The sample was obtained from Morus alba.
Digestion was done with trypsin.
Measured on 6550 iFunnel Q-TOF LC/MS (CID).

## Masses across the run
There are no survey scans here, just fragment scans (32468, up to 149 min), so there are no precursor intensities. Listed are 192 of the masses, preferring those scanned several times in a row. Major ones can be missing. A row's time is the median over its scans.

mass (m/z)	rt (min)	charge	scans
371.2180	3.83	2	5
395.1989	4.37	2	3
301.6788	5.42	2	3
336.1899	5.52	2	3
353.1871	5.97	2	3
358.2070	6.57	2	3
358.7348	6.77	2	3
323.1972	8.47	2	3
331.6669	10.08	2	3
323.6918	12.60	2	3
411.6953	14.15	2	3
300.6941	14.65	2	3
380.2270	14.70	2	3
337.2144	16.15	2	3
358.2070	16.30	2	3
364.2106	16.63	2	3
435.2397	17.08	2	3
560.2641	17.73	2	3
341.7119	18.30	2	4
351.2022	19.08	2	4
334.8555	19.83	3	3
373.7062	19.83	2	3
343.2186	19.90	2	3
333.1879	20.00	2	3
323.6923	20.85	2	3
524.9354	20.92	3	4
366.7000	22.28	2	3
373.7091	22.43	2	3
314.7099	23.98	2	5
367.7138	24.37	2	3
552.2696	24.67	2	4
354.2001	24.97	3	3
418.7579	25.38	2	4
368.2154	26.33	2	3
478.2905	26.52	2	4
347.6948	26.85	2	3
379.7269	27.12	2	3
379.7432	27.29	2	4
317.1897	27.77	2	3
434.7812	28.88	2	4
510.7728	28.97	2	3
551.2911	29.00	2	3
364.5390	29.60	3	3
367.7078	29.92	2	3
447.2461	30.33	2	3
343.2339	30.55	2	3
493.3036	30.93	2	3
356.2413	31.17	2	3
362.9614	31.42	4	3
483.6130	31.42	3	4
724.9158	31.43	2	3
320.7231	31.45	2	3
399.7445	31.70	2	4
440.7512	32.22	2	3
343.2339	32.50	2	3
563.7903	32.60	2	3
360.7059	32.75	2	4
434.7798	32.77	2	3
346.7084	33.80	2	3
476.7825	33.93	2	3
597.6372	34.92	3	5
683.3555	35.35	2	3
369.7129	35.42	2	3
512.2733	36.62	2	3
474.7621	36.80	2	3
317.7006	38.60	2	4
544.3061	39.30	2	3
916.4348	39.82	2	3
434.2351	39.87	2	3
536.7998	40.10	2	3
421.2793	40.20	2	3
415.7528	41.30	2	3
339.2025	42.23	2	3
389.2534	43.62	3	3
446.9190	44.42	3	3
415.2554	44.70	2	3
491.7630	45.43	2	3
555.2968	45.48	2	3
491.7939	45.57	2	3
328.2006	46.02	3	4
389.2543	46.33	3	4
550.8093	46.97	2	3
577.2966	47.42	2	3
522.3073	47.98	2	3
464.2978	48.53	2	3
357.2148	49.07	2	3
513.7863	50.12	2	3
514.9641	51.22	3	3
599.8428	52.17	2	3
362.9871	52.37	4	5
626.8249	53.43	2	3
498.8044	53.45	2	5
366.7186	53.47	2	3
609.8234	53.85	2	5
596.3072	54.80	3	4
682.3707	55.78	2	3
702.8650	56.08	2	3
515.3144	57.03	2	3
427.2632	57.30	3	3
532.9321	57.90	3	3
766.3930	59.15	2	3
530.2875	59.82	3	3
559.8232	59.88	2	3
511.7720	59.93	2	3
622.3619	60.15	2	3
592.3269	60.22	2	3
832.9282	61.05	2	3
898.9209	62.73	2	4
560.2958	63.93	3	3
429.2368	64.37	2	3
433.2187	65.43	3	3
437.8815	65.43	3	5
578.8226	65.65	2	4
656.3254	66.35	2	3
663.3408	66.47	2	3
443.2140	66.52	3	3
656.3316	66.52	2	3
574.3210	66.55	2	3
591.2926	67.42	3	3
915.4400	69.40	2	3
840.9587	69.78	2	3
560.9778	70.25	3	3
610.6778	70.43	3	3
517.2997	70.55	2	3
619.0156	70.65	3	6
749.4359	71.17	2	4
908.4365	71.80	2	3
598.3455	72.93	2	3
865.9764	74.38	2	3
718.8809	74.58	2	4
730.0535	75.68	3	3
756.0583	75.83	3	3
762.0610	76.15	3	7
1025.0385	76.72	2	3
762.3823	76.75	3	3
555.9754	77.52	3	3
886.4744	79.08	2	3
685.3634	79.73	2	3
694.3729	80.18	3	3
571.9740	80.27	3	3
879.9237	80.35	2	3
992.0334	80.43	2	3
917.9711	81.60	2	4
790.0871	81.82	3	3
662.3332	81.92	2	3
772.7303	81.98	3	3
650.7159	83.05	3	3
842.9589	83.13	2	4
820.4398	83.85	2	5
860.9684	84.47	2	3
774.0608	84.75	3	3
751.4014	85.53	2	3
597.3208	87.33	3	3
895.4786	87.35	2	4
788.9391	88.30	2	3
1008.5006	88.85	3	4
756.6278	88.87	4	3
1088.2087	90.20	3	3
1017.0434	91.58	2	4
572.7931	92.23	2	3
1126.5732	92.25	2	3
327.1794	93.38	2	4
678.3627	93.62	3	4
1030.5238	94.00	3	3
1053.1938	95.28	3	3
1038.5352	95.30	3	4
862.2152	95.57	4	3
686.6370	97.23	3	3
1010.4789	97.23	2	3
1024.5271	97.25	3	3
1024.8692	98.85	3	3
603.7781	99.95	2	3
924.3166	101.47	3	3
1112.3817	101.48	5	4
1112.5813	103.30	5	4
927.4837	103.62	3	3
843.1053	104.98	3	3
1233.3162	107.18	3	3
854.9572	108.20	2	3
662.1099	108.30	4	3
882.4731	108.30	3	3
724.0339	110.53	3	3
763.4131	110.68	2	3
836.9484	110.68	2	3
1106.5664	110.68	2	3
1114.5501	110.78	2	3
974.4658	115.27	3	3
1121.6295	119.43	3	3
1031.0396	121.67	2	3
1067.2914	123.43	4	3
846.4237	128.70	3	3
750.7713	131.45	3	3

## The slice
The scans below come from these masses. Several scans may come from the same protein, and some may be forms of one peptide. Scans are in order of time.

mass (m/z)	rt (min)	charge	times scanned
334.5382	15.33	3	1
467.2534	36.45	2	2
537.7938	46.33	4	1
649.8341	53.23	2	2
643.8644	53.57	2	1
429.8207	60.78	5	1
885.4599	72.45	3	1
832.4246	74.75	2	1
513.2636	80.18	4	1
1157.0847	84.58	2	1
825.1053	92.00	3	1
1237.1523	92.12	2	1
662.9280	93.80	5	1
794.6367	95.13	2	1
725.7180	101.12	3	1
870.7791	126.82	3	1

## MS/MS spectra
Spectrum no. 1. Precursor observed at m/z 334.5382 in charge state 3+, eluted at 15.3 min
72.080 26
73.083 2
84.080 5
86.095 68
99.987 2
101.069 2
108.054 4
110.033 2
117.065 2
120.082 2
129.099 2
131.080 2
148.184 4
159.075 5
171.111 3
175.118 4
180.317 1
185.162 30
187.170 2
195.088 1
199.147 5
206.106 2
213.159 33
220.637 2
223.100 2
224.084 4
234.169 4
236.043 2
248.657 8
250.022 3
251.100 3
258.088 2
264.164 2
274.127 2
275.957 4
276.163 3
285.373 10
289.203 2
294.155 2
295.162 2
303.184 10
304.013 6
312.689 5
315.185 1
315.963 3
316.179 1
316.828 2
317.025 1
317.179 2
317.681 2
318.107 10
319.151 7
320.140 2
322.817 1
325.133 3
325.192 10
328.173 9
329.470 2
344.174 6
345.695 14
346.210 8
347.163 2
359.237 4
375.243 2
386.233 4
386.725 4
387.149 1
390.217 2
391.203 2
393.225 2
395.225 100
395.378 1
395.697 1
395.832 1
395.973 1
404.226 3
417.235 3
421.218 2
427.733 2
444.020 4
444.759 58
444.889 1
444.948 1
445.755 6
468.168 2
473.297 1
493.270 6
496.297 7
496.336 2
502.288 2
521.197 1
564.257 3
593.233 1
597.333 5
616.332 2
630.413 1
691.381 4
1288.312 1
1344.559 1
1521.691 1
Explained peaks: y1 +R = 175.118, y3 +AI = 359.237, y4 +H = 496.297, y5 2+ +H = 317.179, y6 2+ +G = 345.695, y7 2+ +V = 395.225, y8 2+ +V = 444.759, b2 +IV = 213.159, y5-NH3 = 616.332, a2 = 185.162, internal GH = 195.088, internal VGH = 294.155, internal VVGH = 393.225, imm V = 72.080, imm L/I = 86.095, imm V M+1 = 73.083
Peptide: IVVGHHAIR 99%
Protein: Purple acid phosphatase (L484_004299, W9S0P1, Morus notabilis)

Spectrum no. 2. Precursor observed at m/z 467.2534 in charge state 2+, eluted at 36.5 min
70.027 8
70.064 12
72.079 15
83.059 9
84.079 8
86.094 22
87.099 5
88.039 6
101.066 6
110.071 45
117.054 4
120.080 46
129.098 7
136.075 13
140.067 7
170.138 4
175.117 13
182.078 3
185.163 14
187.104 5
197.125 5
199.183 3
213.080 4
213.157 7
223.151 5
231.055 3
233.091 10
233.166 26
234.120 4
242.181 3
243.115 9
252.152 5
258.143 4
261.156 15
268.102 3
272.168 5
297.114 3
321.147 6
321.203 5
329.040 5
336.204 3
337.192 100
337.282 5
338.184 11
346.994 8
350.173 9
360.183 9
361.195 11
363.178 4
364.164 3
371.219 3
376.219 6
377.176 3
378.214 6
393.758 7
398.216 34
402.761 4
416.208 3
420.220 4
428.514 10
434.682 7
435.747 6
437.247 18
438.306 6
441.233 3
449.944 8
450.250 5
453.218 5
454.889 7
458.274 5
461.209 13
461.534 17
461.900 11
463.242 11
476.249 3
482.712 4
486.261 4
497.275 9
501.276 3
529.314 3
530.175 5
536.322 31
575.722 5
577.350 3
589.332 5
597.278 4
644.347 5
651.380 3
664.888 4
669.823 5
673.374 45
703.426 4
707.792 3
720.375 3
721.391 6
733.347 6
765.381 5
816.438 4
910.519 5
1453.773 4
Explained peaks: y1 +R = 175.117, y2 +Y = 338.184, y3 +V = 437.247, y4 +V = 536.322, y5 +H = 673.374, y5 2+ = 337.192, y3-NH3 = 420.220, b2-H2O = 243.115, internal HVV = 336.204, imm V = 72.079, imm L/I = 86.094, imm H = 110.071, imm Y = 136.075, imm L/I M+1 = 87.099
Peptide: M(+15.99)LHVVYR 99%
Protein: Lactoylglutathione lyase (L484_007241, W9RCC9, Morus notabilis)

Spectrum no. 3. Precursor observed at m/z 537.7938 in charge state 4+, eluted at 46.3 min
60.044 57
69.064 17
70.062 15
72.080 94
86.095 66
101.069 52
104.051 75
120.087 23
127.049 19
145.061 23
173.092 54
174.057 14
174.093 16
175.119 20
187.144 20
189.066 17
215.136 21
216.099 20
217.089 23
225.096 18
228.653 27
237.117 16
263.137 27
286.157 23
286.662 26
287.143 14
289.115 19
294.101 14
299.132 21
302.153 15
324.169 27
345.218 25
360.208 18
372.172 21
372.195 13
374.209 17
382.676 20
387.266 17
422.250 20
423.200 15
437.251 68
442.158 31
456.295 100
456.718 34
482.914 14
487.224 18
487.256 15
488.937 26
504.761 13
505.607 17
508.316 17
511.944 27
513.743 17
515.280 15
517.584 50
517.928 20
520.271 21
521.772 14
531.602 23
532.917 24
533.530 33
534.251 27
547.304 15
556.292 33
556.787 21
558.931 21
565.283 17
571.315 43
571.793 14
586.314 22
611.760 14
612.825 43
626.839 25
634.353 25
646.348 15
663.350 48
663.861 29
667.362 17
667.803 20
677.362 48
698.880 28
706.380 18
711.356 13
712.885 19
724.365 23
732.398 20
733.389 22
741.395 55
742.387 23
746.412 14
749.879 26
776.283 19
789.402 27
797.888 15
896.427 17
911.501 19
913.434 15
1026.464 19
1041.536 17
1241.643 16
Explained peaks: y1 +R = 175.119, y4 +PAL = 456.295, y4 2+ = 228.653, y5 +D = 571.315, y11 2+ = 626.839, y12 2+ +T = 677.362, y13 2+ +A = 712.885, y14 2+ +G = 741.395, b2 +SH = 225.096, b3 +V = 324.169, b4 +I = 437.251, b6 +VM = 667.362, b15 2+ = 789.402, y14-H2O 2+ = 732.398, b7-H2O = 706.380, b14-NH3 2+ = 724.365, a1 = 60.044, prec-NH3 4+ = 533.530, imm P = 70.062, imm V = 72.080, imm L/I = 86.095, imm M = 104.051
Peptide: SHVIVMGATNRPNSIDPALR 90%
Protein: a variant or close relative of Cell division cycle protein 48-like protein (L484_024355, W9RWY6, Morus notabilis)

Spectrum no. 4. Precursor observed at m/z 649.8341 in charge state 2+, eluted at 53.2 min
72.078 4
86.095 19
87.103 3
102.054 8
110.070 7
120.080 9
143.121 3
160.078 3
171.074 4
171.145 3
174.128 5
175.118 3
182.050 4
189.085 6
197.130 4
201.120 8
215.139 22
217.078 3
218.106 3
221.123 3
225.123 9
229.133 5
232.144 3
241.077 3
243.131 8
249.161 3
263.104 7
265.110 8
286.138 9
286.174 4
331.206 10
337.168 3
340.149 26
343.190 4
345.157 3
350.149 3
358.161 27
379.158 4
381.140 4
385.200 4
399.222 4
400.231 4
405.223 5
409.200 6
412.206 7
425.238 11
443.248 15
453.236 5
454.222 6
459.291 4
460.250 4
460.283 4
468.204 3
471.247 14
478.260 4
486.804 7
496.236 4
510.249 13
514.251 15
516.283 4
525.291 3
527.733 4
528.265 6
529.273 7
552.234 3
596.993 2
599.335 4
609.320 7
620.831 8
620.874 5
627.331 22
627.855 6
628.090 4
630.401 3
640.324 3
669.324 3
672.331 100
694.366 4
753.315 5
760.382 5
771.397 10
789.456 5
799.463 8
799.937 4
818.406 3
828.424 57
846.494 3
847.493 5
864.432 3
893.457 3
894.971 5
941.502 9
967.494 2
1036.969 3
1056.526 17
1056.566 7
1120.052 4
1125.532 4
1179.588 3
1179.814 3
Explained peaks: y1 +R = 175.118, y2 +G = 232.144, y3 +V = 331.206, y4 +E = 460.250, y6 +PD = 672.331, y7 +V = 771.397, y8 +G = 828.424, y9 +I = 941.502, y10 +D = 1056.526, b2 +EI = 243.131, b3 +D = 358.161, b4 +I = 471.247, b5 +G = 528.265, b6 +V = 627.331, b2-H2O = 225.123, b3-H2O = 340.149, b4-H2O = 453.236, b5-H2O = 510.249, b6-H2O = 609.320, a1 = 102.054, a2 = 215.139, a4 = 443.248, a6 = 599.335, internal VP = 197.130, internal DIG = 286.138, internal IDIG = 399.222, imm V = 72.078, imm L/I = 86.095
Peptide: EIDIGVPDEVGR 99%
Protein: Cell division cycle protein 48-like protein (L484_024355, W9RWY6, Morus notabilis)

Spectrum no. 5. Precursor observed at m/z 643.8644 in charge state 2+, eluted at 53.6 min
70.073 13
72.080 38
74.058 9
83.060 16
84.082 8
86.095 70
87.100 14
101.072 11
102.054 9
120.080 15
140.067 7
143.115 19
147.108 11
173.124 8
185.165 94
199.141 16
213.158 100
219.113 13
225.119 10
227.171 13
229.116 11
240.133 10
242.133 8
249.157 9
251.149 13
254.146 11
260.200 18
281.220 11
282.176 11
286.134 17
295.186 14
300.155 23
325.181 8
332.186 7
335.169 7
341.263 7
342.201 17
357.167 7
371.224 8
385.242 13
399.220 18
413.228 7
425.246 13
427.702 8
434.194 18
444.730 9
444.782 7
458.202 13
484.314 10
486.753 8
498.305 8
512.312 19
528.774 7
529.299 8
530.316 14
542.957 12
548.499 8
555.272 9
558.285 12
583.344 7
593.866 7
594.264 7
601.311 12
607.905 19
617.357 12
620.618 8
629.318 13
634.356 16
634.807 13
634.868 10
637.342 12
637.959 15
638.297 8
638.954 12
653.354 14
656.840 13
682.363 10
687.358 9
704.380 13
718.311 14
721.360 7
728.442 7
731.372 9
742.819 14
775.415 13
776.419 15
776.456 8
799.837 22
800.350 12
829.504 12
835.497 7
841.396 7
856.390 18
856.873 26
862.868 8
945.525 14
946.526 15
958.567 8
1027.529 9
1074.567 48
Explained peaks: y5 = 617.357, y6 +S = 704.380, y7 +A = 775.415, y9 +GI = 945.525, y10 +E = 1074.567, b2 +VI = 213.158, b3 +E = 342.201, b4 +G = 399.220, b5 +I = 512.312, b6 +A = 583.344, y3-H2O = 371.224, y6-NH3 = 687.358, y10-H2O 2+ = 528.774, a2 = 185.165, a5 = 484.314, prec-H2O 2+ = 634.868, internal IEG = 300.155, imm V = 72.080, imm L/I = 86.095, imm E = 102.054, imm L/I M+1 = 87.100, y9 M+1 = 946.526
Peptide: VIEGIASVELEK 98%
Protein: Uncharacterized protein (L484_003497, W9SEN2, Morus notabilis)

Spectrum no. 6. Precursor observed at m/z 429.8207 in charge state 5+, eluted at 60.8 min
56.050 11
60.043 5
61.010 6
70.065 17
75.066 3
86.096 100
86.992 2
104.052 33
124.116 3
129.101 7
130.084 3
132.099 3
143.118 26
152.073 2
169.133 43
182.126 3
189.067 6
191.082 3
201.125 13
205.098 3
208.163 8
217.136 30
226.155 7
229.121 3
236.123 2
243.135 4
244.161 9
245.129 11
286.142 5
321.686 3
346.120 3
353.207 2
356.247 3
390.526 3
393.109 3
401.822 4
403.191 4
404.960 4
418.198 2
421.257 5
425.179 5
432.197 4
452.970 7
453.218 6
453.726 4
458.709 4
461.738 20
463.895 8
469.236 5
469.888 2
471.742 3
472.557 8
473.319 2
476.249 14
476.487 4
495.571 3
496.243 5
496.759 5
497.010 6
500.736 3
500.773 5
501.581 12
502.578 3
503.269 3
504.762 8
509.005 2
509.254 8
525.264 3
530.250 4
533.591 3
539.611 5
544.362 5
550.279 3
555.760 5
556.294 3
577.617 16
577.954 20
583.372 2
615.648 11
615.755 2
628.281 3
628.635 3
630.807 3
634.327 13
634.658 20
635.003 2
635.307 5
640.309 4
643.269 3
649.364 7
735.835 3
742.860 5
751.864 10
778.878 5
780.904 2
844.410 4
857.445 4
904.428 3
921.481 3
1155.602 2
Explained peaks: y2 +PK = 244.161, y4 +MT = 476.249, y8 = 904.428, y9 2+ +L = 509.254, y13 3+ = 469.236, y14 2+ +P = 751.864, y14 3+ = 501.581, y16 3+ +DL = 577.617, y18 3+ +GL = 634.327, b2 +IM = 245.129, b5 +GLD = 530.250, b10 2+ = 496.243, y1-H2O = 129.101, y1-NH3 = 130.084, y2-H2O = 226.155, y9-NH3 2+ = 500.736, y14-H2O 2+ = 742.860, a2 = 217.136, imm S = 60.043, imm P = 70.065, imm L/I = 86.096, imm M = 104.052, y16 3+ M+1 = 577.954, y18 3+ M+1 = 634.658
Peptide: IMGLDLPHGGHLSHGFMTPK 90%
Protein: Serine hydroxymethyltransferase (L484_004124, W9SNS7, Morus notabilis)

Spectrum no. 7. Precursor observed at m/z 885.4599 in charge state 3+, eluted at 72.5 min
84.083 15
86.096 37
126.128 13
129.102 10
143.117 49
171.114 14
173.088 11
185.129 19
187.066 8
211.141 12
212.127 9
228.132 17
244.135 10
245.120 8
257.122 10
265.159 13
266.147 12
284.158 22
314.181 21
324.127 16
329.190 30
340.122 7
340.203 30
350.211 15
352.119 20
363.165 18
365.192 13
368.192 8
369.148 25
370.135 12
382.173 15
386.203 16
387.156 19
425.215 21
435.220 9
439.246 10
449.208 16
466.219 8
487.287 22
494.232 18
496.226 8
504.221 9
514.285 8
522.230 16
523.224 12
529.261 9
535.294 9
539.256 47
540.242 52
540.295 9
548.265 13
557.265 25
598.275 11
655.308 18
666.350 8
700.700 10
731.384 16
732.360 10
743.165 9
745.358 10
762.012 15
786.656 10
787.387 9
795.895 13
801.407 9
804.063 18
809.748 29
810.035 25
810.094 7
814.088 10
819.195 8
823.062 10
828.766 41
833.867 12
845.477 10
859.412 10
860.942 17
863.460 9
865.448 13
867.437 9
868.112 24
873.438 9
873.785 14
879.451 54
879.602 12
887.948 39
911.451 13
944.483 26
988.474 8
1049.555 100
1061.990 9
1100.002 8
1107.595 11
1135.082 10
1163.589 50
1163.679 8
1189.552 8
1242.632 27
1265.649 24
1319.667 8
Explained peaks: y8 = 845.477, y9 2+ +K = 487.287, y17 2+ = 887.948, y18 2+ +L = 944.483, y20 2+ +PL = 1049.555, y22 2+ +GN = 1135.082, y23 2+ +G = 1163.589, y24 3+ +T = 809.748, y25 2+ +G = 1242.632, b2 +GL = 171.114, b3 +G = 228.132, b5 +TG = 386.203, b7 +GN = 557.265, b14 = 1265.649, y1-H2O = 129.102, b5-H2O = 368.192, b6-H2O = 425.215, b7-H2O = 539.256, b7-NH3 = 540.242, b10-NH3 = 863.460, b15-NH3 = 1319.667, a2 = 143.117, prec-H2O 3+ = 879.451, internal ANA = 257.122, imm L/I = 86.096
Peptide: GLGTGGNPLLGEQAAEESKDTIANALK 90%
Protein: Cell division protein FtsZ-1-like protein (L484_014029, W9RBJ2, Morus notabilis)

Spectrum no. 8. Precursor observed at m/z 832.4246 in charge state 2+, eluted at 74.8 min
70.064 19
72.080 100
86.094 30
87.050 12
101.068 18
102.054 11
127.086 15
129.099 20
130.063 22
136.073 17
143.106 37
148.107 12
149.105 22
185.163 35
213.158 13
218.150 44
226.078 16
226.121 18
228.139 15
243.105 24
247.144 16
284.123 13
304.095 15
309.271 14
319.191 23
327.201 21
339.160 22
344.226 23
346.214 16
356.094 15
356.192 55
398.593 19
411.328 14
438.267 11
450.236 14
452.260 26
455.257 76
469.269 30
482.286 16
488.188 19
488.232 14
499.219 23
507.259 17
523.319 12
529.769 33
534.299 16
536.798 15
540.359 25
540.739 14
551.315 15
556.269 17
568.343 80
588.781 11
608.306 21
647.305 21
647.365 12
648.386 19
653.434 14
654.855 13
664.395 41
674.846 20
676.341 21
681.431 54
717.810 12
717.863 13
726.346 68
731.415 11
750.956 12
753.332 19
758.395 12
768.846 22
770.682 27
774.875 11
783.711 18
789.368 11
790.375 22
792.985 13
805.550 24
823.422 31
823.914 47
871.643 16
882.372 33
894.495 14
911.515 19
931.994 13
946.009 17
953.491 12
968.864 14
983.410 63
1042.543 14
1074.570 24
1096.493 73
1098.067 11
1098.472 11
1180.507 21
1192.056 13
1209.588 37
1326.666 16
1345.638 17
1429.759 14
Explained peaks: y2 +AK = 218.150, y4 +MT = 450.236, y5 +G = 507.259, y7 +MD = 753.332, y8 +E = 882.372, y9 +T = 983.410, y10 +L = 1096.493, y11 +L = 1209.588, y13 2+ +NQ = 726.346, b2 +VL = 213.158, b3 +N = 327.201, b4 +Q = 455.257, b5 +L = 568.343, b6 +L = 681.431, b8 +TE = 911.515, b9 +M = 1042.543, b12 +DGM = 1345.638, b5-NH3 = 551.315, b6-NH3 = 664.395, b8-NH3 = 894.495, a2 = 185.163, a6 = 653.434, prec-H2O 2+ = 823.422, prec-NH3 2+ = 823.914, internal MDG = 304.095, internal LNQ = 356.192, imm V = 72.080, imm L/I = 86.094, imm E = 102.054
Peptide: VLNQLLTEMDGMTAK 99%
Protein: a variant or close relative of Cell division cycle protein 48-like protein (L484_024355, W9RWY6, Morus notabilis)

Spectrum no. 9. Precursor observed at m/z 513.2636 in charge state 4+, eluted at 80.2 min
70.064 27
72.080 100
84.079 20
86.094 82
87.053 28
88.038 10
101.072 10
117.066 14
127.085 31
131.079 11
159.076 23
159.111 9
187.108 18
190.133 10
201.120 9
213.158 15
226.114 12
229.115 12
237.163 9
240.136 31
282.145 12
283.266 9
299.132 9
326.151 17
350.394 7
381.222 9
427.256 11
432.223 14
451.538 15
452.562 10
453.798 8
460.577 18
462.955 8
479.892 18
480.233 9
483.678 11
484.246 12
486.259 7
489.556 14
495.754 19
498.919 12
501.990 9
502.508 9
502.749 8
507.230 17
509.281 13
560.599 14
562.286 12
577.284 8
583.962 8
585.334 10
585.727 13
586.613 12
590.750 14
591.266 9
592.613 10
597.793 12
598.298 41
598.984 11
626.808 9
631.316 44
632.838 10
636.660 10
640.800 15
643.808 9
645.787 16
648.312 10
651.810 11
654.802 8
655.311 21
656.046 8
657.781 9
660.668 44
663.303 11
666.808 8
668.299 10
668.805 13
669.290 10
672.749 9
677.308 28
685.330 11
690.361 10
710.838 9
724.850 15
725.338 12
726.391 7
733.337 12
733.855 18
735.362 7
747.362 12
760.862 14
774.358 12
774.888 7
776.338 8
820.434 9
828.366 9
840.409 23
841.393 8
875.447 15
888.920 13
Explained peaks: -
Peptide: no peptide assigned

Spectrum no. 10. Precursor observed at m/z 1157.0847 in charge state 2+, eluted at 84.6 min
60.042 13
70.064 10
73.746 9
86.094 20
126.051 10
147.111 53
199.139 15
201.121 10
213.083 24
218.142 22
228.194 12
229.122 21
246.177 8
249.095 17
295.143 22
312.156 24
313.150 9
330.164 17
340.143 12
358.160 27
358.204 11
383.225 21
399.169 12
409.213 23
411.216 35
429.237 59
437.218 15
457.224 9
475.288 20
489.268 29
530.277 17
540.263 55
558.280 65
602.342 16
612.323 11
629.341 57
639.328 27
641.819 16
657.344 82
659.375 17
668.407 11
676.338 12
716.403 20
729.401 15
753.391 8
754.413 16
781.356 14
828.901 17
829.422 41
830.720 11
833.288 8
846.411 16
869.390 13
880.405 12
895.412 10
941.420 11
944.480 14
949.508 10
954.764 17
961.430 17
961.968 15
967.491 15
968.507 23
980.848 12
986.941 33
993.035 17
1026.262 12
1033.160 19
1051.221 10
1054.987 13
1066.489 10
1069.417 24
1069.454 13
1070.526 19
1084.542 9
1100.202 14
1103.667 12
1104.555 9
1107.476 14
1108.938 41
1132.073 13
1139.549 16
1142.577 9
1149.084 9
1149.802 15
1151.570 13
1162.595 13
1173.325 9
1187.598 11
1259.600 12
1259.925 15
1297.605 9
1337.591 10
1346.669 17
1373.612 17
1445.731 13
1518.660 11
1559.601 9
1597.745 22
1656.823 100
Explained peaks: y1 +K = 147.111, y2 +V = 246.177, y4 +EN = 489.268, y5 +L = 602.342, y6 +G = 659.375, y7 +G = 716.403, y12 = 1346.669, y13 +V = 1445.731, y15 +PN = 1656.823, y15 2+ = 828.901, b3 +ETV = 330.164, b4 +V = 429.237, b5 +E = 558.280, b6 +V = 657.344, b7 +P = 754.413, b9 +NV = 967.491, b14 = 1597.745, b2-H2O = 213.083, b3-H2O = 312.156, b4-H2O = 411.216, b5-H2O = 540.263, b6-H2O = 639.328, b9-H2O = 949.508, internal TV = 201.121, internal EDI = 358.160, imm P = 70.064, imm L/I = 86.094
Peptide: ETVVEVPNVSWEDIGGLENVK 99%
Protein: Cell division cycle protein 48-like protein (L484_024355, W9RWY6, Morus notabilis)

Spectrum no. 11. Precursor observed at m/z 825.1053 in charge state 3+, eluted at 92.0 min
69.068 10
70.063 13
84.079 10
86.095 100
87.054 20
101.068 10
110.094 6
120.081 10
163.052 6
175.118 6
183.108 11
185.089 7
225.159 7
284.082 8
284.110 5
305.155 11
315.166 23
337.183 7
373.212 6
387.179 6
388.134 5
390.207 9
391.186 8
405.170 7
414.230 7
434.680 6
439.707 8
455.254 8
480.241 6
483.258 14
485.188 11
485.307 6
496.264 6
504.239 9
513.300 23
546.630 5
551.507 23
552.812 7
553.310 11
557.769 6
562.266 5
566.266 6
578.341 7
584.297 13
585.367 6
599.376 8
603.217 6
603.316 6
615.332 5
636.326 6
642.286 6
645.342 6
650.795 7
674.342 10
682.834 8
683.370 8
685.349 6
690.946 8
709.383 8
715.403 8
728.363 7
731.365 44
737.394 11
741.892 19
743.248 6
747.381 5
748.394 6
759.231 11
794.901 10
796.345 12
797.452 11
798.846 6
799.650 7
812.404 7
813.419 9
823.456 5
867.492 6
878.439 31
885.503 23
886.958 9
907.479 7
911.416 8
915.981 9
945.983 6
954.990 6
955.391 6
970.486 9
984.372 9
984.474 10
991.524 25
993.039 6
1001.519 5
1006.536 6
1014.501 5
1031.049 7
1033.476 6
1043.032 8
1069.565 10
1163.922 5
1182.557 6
Explained peaks: y1 +R = 175.118, y3 +DD = 405.170, y4 +V = 504.239, y5 +V = 603.316, y6 +A = 674.342, y7 +G = 731.365, y8 +F = 878.439, y9 +I = 991.524, y9 2+ = 496.264, y10 2+ +I = 552.812, y12 2+ +AN = 645.342, y14 2+ +PS = 737.394, y15 2+ +D = 794.901, y17 2+ +LA = 886.958, b3 +VSQ = 315.166, b4 +V = 414.230, b5 +V = 513.300, b9 = 885.503, b7-H2O = 683.370, b8-NH3 = 797.452, b9-H2O = 867.492, a5 = 485.307, internal PSANI = 483.258, imm P = 70.063, imm L/I = 86.095, imm N = 87.054, imm F = 120.081
Peptide: VSQVVTSLADPSANIIFGAVVDDR 99%
Protein: Cell division protein FtsZ-1-like protein (L484_014029, W9RBJ2, Morus notabilis)

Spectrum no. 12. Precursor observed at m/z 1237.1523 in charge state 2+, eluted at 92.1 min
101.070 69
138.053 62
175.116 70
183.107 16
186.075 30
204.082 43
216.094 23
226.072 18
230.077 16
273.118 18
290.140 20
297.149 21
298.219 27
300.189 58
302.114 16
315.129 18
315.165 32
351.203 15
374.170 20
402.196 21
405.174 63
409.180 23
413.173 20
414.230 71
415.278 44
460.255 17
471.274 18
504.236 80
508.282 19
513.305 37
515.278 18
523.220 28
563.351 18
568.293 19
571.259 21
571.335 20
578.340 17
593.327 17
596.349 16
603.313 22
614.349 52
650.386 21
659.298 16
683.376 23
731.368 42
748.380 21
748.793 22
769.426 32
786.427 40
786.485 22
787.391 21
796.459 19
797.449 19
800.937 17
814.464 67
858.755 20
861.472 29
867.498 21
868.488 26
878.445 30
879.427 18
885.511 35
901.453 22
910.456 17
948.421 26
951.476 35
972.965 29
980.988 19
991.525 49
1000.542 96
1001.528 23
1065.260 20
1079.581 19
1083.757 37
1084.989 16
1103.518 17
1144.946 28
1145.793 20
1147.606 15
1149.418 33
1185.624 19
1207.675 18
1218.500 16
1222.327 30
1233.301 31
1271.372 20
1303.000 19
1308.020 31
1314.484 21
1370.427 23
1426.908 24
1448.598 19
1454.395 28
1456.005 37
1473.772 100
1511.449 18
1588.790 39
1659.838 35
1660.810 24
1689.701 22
The same neutral mass as scan 11, at another charge and at about the same time. Shared peaks include that scan's b9, y1, y3, y4, y5, y7, y8 and y9.
Explained peaks: y1 +R = 175.116, y3 +DD = 405.174, y4 +V = 504.236, y5 +V = 603.313, y7 +GA = 731.368, y8 +F = 878.445, y9 +I = 991.525, y14 = 1473.772, y15 +D = 1588.790, y16 +A = 1659.838, y19 2+ +TSL = 980.988, b3 +VSQ = 315.165, b4 +V = 414.230, b5 +V = 513.305, b6 +T = 614.349, b8 +SL = 814.464, b9 +A = 885.511, b10 +D = 1000.542, y2-NH3 = 273.118, b6-H2O = 596.349, b7-H2O = 683.376, b8-H2O = 796.459, b8-NH3 = 797.449, b9-H2O = 867.498, b9-NH3 = 868.488, b11-H2O = 1079.581, internal VVT = 300.189, imm Q = 101.070
Peptide: VSQVVTSLADPSANIIFGAVVDDR 99%
Protein: Cell division protein FtsZ-1-like protein (L484_014029, W9RBJ2, Morus notabilis)

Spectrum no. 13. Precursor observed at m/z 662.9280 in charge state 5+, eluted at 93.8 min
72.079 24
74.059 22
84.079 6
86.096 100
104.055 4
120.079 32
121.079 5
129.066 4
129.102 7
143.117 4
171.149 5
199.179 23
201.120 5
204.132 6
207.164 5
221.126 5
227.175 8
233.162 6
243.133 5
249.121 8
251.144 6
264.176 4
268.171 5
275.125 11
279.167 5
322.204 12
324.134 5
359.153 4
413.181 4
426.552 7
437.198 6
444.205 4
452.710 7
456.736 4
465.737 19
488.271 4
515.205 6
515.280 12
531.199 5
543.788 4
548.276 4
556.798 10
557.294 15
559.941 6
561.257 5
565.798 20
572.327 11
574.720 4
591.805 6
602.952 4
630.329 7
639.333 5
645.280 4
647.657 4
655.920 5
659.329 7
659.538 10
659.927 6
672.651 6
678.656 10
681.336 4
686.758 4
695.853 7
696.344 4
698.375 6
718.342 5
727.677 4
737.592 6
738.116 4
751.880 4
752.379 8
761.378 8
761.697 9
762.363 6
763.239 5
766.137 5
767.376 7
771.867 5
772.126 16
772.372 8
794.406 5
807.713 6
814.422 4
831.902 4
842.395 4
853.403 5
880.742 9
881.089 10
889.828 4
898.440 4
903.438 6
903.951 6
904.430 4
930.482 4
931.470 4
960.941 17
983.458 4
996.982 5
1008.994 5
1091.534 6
Explained peaks: y1 2+ +K = 74.059, y2 +G = 204.132, y17 2+ = 960.941, b2 +LI = 227.175, b4 2+ +HH = 251.144, b5 +A = 572.327, b9 = 930.482, b9 2+ = 465.737, b10 2+ +V = 515.280, b11 2+ +T = 565.798, b12 2+ +F = 639.333, b12 3+ = 426.552, b14 2+ +LD(+37.95) = 772.372, b23 3+ = 842.395, y1-H2O = 129.102, y18-NH3 2+ = 1008.994, b9-H2O 2+ = 456.736, b11-H2O 2+ = 556.798, b12-H2O 2+ = 630.329, a2 = 199.179, prec-H2O 5+ = 659.329, prec-NH3 5+ = 659.538, internal VT = 201.120, internal TF-CO = 221.126, internal EI = 243.133, internal TF = 249.121, internal HH = 275.125, internal VDSG = 359.153, imm V = 72.079, imm K-NH3 = 84.079, imm L/I = 86.096, imm F = 120.079
Peptide: LIHHAVDSGVTFLDTSDLYGPFTNEILLGK + a calcium ion in place of two protons (+37.947 Da) (site open) 40%
Protein: NADP-dependent oxidoreductase domain-containing protein (L484_021760, W9RWA1, Morus notabilis), if the peptide is right

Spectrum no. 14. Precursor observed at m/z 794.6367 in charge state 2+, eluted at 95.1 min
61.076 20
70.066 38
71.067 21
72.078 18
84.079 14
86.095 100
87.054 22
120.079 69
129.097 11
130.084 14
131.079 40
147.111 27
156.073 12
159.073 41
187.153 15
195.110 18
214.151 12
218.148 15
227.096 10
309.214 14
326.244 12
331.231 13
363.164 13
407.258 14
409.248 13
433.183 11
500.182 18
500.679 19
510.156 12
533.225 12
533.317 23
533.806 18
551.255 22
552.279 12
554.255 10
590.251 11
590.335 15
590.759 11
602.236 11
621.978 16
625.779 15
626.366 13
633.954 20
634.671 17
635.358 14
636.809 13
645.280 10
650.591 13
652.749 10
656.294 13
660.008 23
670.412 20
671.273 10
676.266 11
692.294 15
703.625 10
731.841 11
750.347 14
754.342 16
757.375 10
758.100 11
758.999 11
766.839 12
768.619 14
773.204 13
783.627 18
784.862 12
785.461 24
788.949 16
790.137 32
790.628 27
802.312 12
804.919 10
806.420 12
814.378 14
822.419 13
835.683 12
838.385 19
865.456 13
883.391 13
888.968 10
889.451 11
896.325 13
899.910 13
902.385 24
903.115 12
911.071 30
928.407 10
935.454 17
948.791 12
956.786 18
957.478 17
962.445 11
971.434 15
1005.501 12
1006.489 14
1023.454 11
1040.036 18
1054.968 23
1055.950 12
Explained peaks: -
Peptide: none found

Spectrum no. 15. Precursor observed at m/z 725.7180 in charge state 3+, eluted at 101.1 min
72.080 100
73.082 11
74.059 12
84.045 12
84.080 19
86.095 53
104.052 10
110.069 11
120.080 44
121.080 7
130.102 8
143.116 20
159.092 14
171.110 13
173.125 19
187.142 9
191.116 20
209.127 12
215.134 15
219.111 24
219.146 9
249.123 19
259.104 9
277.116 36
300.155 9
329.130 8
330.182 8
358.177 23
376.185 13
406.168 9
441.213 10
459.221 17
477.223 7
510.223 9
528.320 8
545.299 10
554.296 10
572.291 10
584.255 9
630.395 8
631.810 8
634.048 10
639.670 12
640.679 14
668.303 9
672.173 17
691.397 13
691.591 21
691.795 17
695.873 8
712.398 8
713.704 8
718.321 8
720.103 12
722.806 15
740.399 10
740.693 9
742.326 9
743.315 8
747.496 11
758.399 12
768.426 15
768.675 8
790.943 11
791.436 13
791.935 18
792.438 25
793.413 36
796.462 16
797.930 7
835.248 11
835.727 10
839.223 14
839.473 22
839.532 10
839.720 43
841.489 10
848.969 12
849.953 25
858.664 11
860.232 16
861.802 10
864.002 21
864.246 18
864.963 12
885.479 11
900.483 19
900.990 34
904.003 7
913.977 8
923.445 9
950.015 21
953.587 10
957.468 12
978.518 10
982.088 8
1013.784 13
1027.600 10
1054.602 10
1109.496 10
Explained peaks: y1 2+ +K = 74.059, y15 2+ = 793.413, y16 2+ +I = 849.953, y17 2+ +T = 900.483, y18 2+ +V = 950.015, b2 +EF = 277.116, b3 +V = 376.185, b8 = 923.445, b2-H2O = 259.104, b3-H2O = 358.177, b4-H2O = 459.221, a2 = 249.123, internal IAD = 300.155, imm V = 72.080, imm E-H2O = 84.045, imm K-NH3 = 84.080, imm L/I = 86.095, imm H = 110.069, imm F = 120.080, imm V M+1 = 73.082, y17 2+ M+1 = 900.990
Peptide: EFVTIADFIHEGVGITLDAK 90%
Protein: Serine hydroxymethyltransferase (L484_004124, W9SNS7, Morus notabilis)

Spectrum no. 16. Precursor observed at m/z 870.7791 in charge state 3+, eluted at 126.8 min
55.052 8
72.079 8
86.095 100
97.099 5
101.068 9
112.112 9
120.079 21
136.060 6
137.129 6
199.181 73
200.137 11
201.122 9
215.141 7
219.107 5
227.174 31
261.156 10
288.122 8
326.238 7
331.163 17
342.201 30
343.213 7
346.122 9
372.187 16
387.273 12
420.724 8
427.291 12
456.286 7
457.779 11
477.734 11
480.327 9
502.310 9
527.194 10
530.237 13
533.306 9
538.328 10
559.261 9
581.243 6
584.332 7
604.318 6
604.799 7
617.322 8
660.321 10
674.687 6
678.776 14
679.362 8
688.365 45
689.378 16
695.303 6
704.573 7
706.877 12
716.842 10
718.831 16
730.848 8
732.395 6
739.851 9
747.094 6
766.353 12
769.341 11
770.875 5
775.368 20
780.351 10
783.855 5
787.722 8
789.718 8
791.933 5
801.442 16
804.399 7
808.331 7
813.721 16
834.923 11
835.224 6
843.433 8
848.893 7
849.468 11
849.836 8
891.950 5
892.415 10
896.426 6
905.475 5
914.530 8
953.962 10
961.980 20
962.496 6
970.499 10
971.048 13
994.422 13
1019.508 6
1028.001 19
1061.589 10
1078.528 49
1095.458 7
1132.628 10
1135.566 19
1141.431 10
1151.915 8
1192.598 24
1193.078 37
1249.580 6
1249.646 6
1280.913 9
Explained peaks: y3 +VLR = 387.273, y5 +DD = 617.322, y6 +A = 688.365, y7 +L = 801.442, y8 +L = 914.530, y9 +F = 1061.589, y10 +A = 1132.628, y17 2+ = 970.499, y18 2+ +D = 1028.001, y19 2+ +T = 1078.528, y21 2+ +DI = 1192.598, b2 +LL = 227.174, b3 +D = 342.201, y12-H2O 2+ = 679.362, y17-NH3 2+ = 961.980, y18-NH3 2+ = 1019.508, b5-H2O = 538.328, a2 = 199.181, internal FL = 261.156, imm V = 72.079, imm L/I = 86.095, imm F = 120.079
Peptide: LLDITDEQTALQDAFLLADDVLR and a sodium ion in place of a proton (+21.982 Da), position not fixed by the fragments 90%
Protein: Cell division protein FtsZ-1-like protein (L484_014029, W9RBJ2, Morus notabilis)

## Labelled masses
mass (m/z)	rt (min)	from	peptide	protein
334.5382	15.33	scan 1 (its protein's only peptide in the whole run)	IVVGHHAIR	Purple acid phosphatase (W9S0P1) (rests on one peptide)
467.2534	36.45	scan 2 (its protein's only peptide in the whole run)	M(+15.99)LHVVYR	Lactoylglutathione lyase (W9RCC9) (rests on one peptide)
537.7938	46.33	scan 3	SHVIVMGATNRPNSIDPALR	a variant or close relative of Cell division cycle protein 48-like protein (W9RWY6)
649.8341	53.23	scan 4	EIDIGVPDEVGR	Cell division cycle protein 48-like protein (W9RWY6)
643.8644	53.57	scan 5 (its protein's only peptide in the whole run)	VIEGIASVELEK	Uncharacterized protein (W9SEN2) (rests on one peptide)
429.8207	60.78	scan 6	IMGLDLPHGGHLSHGFMTPK	Serine hydroxymethyltransferase (W9SNS7)
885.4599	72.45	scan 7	GLGTGGNPLLGEQAAEESKDTIANALK	Cell division protein FtsZ-1-like protein (W9RBJ2)
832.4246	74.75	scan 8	VLNQLLTEMDGMTAK	a variant or close relative of Cell division cycle protein 48-like protein (W9RWY6)
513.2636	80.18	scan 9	no label	-
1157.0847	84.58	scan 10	ETVVEVPNVSWEDIGGLENVK	Cell division cycle protein 48-like protein (W9RWY6)
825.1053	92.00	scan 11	VSQVVTSLADPSANIIFGAVVDDR	Cell division protein FtsZ-1-like protein (W9RBJ2)
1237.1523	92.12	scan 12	VSQVVTSLADPSANIIFGAVVDDR	Cell division protein FtsZ-1-like protein (W9RBJ2)
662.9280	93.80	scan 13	LIHHAVDSGVTFLDTSDLYGPFTNEILLGK, carrying a calcium ion in place of two protons (+37.947 Da) at an undetermined site (only a guess)	NADP-dependent oxidoreductase domain-containing protein (W9RWA1), if the peptide is right
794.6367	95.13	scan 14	no label	-
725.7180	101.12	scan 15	EFVTIADFIHEGVGITLDAK	Serine hydroxymethyltransferase (W9SNS7)
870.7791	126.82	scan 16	LLDITDEQTALQDAFLLADDVLR and a sodium ion in place of a proton (+21.982 Da), position not fixed by the fragments	Cell division protein FtsZ-1-like protein (W9RBJ2)

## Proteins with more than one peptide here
- Scans 3, 4, 8 and 10: 4 peptides of Cell division cycle protein 48-like protein (L484_024355, W9RWY6, Morus notabilis) or of its close relatives.
- Scans 6 and 15: 2 peptides of Serine hydroxymethyltransferase (L484_004124, W9SNS7, Morus notabilis). These scans cover residues 183-202 and 453-472 of its 517 residues.
- Scans 7, 11, 12 and 16: 3 peptides of Cell division protein FtsZ-1-like protein (L484_014029, W9RBJ2, Morus notabilis). These scans cover residues 121-147, 227-249 and 336-359 of its 423 residues.